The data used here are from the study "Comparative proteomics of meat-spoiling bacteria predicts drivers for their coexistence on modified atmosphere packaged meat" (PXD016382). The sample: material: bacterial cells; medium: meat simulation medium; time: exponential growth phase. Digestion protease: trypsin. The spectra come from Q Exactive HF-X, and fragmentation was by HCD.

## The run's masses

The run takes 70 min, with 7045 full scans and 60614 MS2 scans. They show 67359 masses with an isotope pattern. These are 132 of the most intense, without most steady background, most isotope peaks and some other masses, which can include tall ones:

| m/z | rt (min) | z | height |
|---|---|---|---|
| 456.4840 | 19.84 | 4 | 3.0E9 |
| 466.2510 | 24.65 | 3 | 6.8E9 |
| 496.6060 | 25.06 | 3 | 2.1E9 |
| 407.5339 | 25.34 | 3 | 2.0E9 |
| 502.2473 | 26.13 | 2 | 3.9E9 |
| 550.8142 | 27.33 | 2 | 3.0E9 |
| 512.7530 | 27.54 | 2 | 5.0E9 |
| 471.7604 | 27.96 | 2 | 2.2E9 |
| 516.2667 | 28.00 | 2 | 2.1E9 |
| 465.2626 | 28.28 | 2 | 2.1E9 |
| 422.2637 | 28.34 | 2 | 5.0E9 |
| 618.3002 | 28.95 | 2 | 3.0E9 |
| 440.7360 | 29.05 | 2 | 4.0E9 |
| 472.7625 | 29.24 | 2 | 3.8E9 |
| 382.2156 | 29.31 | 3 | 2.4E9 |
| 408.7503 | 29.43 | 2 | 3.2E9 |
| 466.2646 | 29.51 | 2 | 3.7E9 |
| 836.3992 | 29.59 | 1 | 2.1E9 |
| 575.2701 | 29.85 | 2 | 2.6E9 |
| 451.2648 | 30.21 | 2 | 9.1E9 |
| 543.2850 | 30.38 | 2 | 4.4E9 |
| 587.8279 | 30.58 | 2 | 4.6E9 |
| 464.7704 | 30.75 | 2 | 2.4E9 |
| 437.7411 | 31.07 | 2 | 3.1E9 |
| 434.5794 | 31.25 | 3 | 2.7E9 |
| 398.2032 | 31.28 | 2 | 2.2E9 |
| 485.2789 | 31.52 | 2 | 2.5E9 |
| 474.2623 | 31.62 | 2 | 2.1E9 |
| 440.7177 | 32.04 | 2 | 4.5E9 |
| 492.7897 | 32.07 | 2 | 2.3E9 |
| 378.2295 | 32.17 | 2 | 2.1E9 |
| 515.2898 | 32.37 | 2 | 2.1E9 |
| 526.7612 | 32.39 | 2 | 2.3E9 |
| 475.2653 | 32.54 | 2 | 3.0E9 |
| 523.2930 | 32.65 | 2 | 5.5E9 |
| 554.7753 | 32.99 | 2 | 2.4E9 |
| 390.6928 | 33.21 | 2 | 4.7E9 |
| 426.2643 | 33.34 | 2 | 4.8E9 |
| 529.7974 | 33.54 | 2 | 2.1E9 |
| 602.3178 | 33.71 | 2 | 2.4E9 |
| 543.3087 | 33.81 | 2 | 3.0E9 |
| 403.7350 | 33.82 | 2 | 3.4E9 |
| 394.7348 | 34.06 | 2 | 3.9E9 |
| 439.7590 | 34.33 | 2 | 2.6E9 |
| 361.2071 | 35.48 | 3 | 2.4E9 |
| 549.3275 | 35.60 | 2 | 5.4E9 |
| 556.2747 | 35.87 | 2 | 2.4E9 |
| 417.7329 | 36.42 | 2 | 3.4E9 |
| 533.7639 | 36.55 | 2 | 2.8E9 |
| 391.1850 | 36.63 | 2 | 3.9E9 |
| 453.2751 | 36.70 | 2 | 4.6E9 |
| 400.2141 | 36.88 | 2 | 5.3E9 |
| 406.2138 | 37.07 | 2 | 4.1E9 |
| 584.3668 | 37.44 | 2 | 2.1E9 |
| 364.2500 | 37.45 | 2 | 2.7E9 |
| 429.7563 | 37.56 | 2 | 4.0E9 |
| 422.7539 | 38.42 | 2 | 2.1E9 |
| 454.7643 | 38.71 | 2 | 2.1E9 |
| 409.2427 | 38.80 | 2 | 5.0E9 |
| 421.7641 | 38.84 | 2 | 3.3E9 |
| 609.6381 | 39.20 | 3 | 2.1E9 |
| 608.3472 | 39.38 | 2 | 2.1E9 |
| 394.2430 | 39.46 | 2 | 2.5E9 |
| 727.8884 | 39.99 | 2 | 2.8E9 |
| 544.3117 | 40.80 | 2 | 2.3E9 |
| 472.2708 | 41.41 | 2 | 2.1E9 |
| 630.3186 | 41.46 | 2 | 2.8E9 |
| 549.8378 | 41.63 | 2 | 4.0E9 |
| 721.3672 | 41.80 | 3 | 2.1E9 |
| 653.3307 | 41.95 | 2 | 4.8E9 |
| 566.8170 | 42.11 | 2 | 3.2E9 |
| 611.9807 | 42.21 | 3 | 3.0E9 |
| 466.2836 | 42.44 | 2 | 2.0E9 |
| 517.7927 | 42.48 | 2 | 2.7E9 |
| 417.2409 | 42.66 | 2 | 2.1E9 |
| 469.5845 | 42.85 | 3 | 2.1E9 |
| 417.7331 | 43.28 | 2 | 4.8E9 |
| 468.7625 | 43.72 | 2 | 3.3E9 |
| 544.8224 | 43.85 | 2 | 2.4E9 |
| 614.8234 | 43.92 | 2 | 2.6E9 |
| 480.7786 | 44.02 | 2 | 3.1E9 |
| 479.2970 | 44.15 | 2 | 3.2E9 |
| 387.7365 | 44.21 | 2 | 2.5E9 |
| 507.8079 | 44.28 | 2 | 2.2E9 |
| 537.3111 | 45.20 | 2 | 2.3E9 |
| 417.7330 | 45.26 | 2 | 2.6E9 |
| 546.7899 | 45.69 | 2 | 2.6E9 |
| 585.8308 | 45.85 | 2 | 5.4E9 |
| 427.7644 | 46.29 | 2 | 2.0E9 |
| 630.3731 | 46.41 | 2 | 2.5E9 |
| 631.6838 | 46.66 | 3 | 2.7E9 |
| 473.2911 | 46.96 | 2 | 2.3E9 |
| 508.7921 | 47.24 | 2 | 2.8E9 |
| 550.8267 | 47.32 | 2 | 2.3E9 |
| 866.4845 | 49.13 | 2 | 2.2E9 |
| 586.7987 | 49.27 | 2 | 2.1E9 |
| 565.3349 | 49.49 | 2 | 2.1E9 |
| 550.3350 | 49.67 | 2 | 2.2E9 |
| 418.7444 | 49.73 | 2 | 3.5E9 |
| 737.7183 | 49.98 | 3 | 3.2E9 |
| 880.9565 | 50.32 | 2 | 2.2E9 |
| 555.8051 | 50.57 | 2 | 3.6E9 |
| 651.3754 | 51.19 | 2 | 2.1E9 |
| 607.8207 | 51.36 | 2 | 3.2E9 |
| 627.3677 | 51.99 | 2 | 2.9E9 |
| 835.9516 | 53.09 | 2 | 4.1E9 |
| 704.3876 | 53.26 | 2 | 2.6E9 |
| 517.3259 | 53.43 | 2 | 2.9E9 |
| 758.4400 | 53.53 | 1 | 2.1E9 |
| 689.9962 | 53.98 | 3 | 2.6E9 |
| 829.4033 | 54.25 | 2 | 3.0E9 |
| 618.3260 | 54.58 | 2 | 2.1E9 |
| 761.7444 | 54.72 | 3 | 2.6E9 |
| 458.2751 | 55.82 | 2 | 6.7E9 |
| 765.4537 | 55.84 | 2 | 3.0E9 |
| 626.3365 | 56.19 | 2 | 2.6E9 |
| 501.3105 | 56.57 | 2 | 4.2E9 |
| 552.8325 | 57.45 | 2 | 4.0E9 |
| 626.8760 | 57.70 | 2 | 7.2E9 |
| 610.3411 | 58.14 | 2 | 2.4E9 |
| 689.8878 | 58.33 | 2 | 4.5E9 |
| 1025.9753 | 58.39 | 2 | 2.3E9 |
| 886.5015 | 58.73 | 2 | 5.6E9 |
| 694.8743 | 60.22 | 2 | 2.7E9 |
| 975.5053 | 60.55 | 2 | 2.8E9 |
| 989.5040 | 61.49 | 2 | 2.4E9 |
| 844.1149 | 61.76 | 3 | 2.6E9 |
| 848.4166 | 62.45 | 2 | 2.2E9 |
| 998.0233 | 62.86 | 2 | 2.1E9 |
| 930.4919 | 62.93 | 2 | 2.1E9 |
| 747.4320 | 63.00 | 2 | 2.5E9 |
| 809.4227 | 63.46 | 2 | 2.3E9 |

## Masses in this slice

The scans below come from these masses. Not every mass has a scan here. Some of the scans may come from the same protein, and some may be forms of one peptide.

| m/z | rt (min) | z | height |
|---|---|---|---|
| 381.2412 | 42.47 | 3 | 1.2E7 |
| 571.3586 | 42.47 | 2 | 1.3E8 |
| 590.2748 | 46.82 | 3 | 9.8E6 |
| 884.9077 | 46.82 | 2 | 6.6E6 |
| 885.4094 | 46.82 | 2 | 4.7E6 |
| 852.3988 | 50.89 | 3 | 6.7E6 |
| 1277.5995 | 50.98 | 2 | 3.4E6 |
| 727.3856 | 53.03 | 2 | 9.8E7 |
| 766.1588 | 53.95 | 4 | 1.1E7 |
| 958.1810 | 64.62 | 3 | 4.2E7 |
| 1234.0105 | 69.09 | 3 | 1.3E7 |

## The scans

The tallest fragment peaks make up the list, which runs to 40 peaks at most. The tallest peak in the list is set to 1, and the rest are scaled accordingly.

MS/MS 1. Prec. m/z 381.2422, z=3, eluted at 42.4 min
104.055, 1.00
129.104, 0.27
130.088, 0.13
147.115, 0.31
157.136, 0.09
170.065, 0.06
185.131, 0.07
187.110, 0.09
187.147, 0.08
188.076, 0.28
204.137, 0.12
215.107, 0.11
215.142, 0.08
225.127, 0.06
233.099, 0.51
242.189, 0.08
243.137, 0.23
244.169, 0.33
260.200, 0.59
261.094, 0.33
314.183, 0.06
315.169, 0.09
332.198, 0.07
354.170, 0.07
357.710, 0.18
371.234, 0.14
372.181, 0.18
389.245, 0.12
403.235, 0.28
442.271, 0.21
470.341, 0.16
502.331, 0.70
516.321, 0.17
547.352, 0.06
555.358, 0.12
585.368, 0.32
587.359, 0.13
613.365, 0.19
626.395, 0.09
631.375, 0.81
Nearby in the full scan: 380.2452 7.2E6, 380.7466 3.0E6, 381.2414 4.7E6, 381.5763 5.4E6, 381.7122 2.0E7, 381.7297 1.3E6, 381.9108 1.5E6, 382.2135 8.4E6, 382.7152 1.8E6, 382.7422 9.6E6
Proposed sequence: KAELLALAQGK [firm]
Annotation:
mz,ion
129.104,y1-H2O
130.088,y1-NH3
147.115,y1
187.110,y2-NH3
204.137,y2
315.169,y3-NH3
332.198,y3
403.235,y4
442.271,b4
516.321,y5
555.358,b5
587.359,y6
626.395,b6

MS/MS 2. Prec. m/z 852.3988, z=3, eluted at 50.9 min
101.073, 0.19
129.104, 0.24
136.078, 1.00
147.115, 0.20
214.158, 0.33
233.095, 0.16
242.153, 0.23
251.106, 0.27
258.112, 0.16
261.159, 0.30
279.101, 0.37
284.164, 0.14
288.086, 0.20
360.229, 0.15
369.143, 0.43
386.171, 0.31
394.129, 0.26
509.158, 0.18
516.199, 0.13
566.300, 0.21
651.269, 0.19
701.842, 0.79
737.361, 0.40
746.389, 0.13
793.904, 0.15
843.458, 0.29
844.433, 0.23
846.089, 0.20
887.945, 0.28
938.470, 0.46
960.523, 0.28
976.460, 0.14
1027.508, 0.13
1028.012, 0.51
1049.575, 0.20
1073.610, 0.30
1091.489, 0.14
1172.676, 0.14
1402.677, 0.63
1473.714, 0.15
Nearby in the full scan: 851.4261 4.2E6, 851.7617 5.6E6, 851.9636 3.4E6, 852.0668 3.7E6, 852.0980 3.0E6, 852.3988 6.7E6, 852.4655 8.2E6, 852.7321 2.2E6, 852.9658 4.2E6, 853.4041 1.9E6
Proposed sequence: YDDDGLTSTLAPTIDHSADFSANK selected as M+1 [firm]
Annotation:
mz,ion
129.104,y1-H2O
136.078,imm Y
147.115,y1
251.106,a2
261.159,y2
279.101,b2
288.086,int(DDG)
394.129,b3
509.158,b4
566.300,y5
701.842,y13^2+
737.361,y14^2+
793.904,y15^2+
844.433,y16^2+
887.945,y17^2+
938.470,y18^2+
976.460,y9
1091.489,y10
1402.677,y13
1473.714,y14

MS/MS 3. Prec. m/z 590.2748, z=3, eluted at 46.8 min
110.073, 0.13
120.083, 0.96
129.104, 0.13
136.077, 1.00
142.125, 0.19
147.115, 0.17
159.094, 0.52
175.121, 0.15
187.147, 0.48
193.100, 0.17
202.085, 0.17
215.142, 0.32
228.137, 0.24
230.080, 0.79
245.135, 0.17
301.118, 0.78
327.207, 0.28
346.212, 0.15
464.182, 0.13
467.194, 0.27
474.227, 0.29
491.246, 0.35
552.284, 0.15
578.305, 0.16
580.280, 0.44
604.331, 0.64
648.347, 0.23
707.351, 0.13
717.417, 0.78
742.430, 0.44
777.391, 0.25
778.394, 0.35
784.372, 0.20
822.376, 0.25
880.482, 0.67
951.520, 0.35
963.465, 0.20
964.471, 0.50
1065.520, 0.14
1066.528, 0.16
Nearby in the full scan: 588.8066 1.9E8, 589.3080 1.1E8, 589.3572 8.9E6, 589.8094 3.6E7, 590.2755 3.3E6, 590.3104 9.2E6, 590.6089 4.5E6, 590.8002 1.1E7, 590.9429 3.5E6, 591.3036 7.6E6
Proposed sequence: HVDDIFGYDETMAQK [firm]
Annotation:
mz,ion
110.073,imm H
120.083,imm F
129.104,y1-H2O
136.077,imm Y
147.115,y1
346.212,y3
467.194,b4
474.227,b8^2+
552.284,a5
578.305,y5
580.280,b5
707.351,y6
784.372,b7
822.376,y7
Likely also present: NDAYLINMAR (2+, m/z 590.80): y1 175.121, b2 230.080, b3 301.118, b4 464.182, y4 491.246, y5 604.331, y6 717.417, y7 880.482, y8 951.520

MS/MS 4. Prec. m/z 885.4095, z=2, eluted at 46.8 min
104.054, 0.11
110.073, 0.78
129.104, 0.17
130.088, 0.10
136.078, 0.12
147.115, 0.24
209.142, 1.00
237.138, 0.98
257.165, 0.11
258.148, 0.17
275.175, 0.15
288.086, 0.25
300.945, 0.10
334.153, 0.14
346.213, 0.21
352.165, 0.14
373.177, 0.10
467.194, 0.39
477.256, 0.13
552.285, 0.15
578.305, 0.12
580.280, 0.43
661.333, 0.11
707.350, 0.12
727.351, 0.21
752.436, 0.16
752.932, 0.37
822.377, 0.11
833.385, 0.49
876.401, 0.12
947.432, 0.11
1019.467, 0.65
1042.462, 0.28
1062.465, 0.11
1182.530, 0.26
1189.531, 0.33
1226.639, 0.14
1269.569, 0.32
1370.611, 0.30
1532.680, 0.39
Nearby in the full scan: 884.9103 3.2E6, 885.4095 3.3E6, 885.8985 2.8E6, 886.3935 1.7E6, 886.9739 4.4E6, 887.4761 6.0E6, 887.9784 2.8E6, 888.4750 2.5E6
Proposed sequence: HVDDIFGYDETMAQK selected as M+1 [firm]
Annotation:
mz,ion
104.054,imm M
110.073,imm H
129.104,y1-H2O
130.088,y1-NH3
136.078,imm Y
147.115,y1
209.142,a2
237.138,b2
257.165,y2-H2O
258.148,y2-NH3
275.175,y2
334.153,b3-H2O
346.213,y3
352.165,b3
467.194,b4
477.256,y4
552.285,a5
578.305,y5
580.280,b5
707.350,y6
727.351,b6
822.377,y7
876.401,precursor-NH3^2+
947.432,b8
1042.462,y9
1062.465,b9
1189.531,y10
1532.680,y13

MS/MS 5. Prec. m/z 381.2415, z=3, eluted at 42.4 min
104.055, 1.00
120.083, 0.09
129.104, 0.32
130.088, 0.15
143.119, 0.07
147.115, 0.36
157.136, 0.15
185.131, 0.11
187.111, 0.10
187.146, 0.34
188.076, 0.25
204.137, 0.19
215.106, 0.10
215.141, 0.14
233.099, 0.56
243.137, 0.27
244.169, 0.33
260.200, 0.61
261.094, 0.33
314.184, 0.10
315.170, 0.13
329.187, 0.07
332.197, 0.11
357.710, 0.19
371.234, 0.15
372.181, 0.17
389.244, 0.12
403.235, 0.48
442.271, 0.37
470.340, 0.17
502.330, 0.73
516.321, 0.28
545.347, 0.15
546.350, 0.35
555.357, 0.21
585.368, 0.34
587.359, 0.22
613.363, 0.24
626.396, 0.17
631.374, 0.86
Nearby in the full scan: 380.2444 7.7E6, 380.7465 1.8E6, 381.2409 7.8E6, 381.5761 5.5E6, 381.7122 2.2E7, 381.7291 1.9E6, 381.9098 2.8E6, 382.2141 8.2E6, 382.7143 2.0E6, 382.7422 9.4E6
The same precursor as scan 1 and at about the same time. The peaks in common include scan 1's b5, b6, y1, y2, y3, y4, y5 and y6.
Proposed sequence: KAELLALAQGK [firm]
Annotation:
mz,ion
129.104,y1-H2O
130.088,y1-NH3
147.115,y1
187.111,y2-NH3
204.137,y2
314.184,y3-H2O
315.170,y3-NH3
329.187,b3
332.197,y3
403.235,y4
442.271,b4
516.321,y5
555.357,b5
587.359,y6
626.396,b6

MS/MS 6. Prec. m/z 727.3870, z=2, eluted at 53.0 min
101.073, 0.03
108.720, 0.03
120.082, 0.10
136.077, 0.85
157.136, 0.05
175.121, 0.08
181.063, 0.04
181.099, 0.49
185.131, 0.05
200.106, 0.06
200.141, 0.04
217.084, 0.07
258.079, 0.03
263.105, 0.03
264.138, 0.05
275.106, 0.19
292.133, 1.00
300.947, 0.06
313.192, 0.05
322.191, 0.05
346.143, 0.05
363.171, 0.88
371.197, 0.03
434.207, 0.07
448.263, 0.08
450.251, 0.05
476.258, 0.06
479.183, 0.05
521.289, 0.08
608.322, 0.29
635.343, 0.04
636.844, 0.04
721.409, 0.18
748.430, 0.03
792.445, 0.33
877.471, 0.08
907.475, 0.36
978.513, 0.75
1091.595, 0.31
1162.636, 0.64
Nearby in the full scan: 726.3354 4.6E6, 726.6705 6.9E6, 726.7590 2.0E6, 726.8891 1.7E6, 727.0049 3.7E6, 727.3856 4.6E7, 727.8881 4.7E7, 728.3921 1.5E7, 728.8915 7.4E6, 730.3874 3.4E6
Proposed sequence: YQAIADAISAQFR [firm]
Annotation:
mz,ion
101.073,imm Q
120.082,imm F
136.077,imm Y
157.136,int(AI-CO)
175.121,y1
185.131,int(AI)
200.106,int(QA)
264.138,a2
275.106,b2-NH3
292.133,b2
313.192,int(QAI)
322.191,y2
346.143,b3-NH3
363.171,b3
371.197,int(AIAD)
434.207,int(SAQF)
448.263,a4
450.251,y3
476.258,b4
521.289,y4
608.322,y5
636.844,y12-H2O^2+
721.409,y6
792.445,y7
907.475,y8
978.513,y9
1091.595,y10
1162.636,y11
Likely also present: TDFDVELTSAGTAK (2+, m/z 727.86): b2 217.084, b4 479.183, y7 635.343, y8 748.430, y9 877.471

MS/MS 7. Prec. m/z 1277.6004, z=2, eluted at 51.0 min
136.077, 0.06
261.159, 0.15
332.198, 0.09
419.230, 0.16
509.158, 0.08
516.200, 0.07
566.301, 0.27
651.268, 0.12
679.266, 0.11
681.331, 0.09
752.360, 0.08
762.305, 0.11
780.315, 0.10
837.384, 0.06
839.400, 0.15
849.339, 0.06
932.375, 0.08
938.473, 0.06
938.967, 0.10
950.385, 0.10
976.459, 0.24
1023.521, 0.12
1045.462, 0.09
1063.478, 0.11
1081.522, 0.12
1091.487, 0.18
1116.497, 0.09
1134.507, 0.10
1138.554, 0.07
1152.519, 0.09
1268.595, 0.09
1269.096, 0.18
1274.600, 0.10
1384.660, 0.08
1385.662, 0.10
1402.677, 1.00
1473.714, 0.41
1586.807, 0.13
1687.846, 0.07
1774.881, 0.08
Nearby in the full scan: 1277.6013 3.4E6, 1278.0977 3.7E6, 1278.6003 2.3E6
Proposed sequence: YDDDGLTSTLAPTIDHSADFSANK [firm]
Annotation:
mz,ion
136.077,imm Y
261.159,y2
332.198,y3
419.230,y4
509.158,b4
566.301,y5
651.268,a6
679.266,b6
681.331,y6
752.360,y7
762.305,b7-H2O
780.315,b7
839.400,y8
849.339,b8-H2O
938.473,y18^2+
938.967,y18^2+ isotope
950.385,b9-H2O
976.459,y9
1023.521,y20^2+
1063.478,b10-H2O
1091.487,y10
1134.507,b11-H2O
1138.554,y22^2+
1152.519,b11
1268.595,precursor-H2O^2+
1269.096,precursor-NH3^2+
1384.660,y13-H2O
1385.662,y13-NH3
1402.677,y13
1473.714,y14
1586.807,y15
1687.846,y16
1774.881,y17

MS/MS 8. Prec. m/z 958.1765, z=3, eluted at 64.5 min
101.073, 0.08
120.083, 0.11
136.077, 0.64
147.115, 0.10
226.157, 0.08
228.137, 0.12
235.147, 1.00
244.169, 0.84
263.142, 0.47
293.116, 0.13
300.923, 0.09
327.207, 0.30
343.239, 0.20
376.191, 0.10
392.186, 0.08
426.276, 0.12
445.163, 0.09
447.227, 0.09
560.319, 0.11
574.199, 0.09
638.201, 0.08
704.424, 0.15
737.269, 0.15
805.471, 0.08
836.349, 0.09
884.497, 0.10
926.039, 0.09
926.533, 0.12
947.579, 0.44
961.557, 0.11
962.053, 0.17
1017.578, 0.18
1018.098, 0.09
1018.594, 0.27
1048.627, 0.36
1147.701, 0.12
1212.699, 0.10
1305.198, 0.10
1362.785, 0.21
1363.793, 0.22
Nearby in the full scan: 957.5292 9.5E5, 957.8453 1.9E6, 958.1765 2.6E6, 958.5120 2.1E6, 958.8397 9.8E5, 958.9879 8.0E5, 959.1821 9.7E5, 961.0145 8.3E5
Proposed sequence: VYEDDDVLAFLDISQVTPGHTLVVPK selected as M+2 [fair]; alternatively VYEDDDVLAFLDISQ(+0.98)VTPGHTLVVPK selected as M+1 [speculative]
Annotation, assuming the first:
mz,ion
101.073,imm Q
120.083,imm F
136.077,imm Y
147.115,y1
226.157,y2-H2O
228.137,int(QV)
235.147,a2
244.169,y2
263.142,b2
293.116,int(YE)
343.239,y3
376.191,int(FLD)
392.186,b3
445.163,int(DDDV)
447.227,int(AFLD)
737.269,b6
836.349,b7
926.039,y17^2+
926.533,y17^2+ isotope
947.579,y9
961.557,y18^2+
962.053,y18^2+ isotope
1018.098,y19^2+
1018.594,y19^2+ isotope
1048.627,y10
1147.701,y11
1362.785,y13
1363.793,y13 isotope

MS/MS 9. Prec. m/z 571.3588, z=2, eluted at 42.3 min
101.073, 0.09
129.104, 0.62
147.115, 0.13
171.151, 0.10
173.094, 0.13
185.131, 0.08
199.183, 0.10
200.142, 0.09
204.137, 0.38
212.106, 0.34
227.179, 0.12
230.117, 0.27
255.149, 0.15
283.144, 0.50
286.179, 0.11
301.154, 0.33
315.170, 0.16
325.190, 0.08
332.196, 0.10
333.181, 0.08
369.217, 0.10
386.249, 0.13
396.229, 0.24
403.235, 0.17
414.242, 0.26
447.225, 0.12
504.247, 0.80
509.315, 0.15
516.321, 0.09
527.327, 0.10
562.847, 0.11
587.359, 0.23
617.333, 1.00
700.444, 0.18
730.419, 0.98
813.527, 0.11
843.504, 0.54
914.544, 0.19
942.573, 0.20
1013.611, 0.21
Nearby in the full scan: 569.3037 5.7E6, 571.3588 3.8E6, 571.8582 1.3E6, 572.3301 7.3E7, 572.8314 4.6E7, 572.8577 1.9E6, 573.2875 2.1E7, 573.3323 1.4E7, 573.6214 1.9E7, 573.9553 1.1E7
Same neutral mass as scan 5, in a different charge state and at about the same time. Shared peaks include that scan's y1, y2, y3, y4, y5 and y6.
Proposed sequence: KAELLALAQGK [firm]
Annotation:
mz,ion
101.073,imm Q
129.104,y1-H2O
147.115,y1
200.142,b2
204.137,y2
315.170,y3-NH3
332.196,y3
403.235,y4
516.321,y5
562.847,precursor-NH3^2+
587.359,y6
700.444,y7
813.527,y8
942.573,y9
1013.611,y10
Likely also present: GATALIIGNEGK (2+, m/z 572.33): b3 230.117, b4 301.154, y3 333.181, b5 414.242, y4 447.225, y5 504.247, b6 527.327, y6 617.333, y7 730.419, y8 843.504, y9 914.544

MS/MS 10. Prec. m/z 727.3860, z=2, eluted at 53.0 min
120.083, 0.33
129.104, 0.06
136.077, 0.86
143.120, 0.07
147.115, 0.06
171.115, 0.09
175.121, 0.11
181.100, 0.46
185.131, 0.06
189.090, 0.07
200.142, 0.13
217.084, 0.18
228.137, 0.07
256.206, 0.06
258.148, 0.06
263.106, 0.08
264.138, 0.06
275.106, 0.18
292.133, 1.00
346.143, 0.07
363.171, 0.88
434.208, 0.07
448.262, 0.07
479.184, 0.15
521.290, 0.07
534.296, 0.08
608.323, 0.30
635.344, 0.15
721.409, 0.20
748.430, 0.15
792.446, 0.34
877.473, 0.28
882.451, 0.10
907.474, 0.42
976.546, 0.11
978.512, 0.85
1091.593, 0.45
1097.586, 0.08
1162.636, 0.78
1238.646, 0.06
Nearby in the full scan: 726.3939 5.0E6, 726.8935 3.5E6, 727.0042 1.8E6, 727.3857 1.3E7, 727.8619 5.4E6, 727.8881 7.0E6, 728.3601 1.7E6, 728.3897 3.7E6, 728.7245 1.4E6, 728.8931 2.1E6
Same precursor as scan 6 and at about the same time. Shared peaks include scan 6's y4, y5, y6, y7, y8, y9, y10 and y11.
Proposed sequence: YQAIADAISAQFR [firm]
Annotation:
mz,ion
120.083,imm F
136.077,imm Y
175.121,y1
185.131,int(AI)
264.138,a2
275.106,b2-NH3
292.133,b2
346.143,b3-NH3
363.171,b3
434.208,int(SAQF)
521.290,y4
608.323,y5
721.409,y6
792.446,y7
907.474,y8
978.512,y9
1091.593,y10
1162.636,y11
Likely also present: TDFDVELTSAGTAK (2+, m/z 727.86): y1 147.115, b2 217.084, b4 479.184, y6 534.296, y7 635.344, y8 748.430, y9 877.473, y10 976.546, y12 1238.646

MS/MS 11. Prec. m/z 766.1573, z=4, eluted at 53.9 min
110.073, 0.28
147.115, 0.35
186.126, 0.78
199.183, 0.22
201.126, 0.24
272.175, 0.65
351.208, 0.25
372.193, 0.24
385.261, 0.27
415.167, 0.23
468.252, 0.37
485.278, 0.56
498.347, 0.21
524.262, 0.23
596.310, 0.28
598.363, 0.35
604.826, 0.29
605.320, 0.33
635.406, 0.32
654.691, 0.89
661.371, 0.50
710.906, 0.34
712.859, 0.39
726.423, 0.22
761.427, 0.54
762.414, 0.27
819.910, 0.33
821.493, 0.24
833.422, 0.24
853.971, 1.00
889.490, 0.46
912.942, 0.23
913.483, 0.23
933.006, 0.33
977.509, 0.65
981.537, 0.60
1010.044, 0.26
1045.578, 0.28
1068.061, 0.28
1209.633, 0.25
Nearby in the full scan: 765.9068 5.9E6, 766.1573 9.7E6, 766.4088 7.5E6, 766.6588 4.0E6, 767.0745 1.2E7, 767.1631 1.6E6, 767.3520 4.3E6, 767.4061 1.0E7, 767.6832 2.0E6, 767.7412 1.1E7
Proposed sequence: ISGINIQSNN(+0.98)GPSAGQTVIYSHWHLIPR selected as M+1 [fair]; alternatively ISGINIQSN(+0.98)NGPSAGQTVIYSHWHLIPR selected as M+1 [speculative]; alternatively ISGLNIQSNNGPSAGQTVLYSHWHLIPR selected as M+2 [speculative]
Annotation, assuming the first:
mz,ion
110.073,imm H
201.126,b2
272.175,y2
372.193,int(SGIN)
385.261,y3
468.252,b5-NH3
485.278,b5
498.347,y4
596.310,y9-NH3^2+
598.363,b6
604.826,y9^2+
635.406,y5
654.691,y17^3+
661.371,y10^2+
710.906,y11^2+
726.423,b7
761.427,y12^2+
821.493,y6
853.971,y14^2+
889.490,y15^2+
933.006,y16^2+
981.537,y17^2+
1010.044,y18^2+
1045.578,y8

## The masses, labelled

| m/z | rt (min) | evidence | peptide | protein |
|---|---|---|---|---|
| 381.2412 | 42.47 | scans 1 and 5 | KAELLALAQGK | rpoD |
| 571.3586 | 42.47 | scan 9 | KAELLALAQGK | rpoD |
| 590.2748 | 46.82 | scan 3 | HVDDIFGYDETMAQK | HIT family protein (A0A9Q3XSW8) |
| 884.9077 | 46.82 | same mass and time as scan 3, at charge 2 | HVDDIFGYDETMAQK | HIT family protein (A0A9Q3XSW8) |
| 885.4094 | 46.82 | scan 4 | HVDDIFGYDETMAQK selected as M+1 | HIT family protein (A0A9Q3XSW8) |
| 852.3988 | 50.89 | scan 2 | YDDDGLTSTLAPTIDHSADFSANK selected as M+1 | HIT family protein (A0A9Q3XSW8) |
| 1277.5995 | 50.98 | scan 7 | YDDDGLTSTLAPTIDHSADFSANK | HIT family protein (A0A9Q3XSW8) |
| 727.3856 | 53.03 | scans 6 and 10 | YQAIADAISAQFR | HIT family protein (A0A9Q3XSW8) |
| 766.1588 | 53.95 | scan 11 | ISGINIQSNN(+0.98)GPSAGQTVIYSHWHLIPR selected as M+1 (I or L uncertain) | HIT family protein (A0A9Q3XSW8) |
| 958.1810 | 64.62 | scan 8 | VYEDDDVLAFLDISQVTPGHTLVVPK selected as M+2 (uncertain) | HIT family protein (A0A9Q3XSW8) |
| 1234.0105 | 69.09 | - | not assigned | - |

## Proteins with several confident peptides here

- Scans 2, 3, 4, 6, 7, 8, 10 and 11: 5 peptides of HIT family protein (C122C_0291, A0A9Q3XSW8). These scans cover residues 17-42, 44-58 and 77-141 of its 143 residues.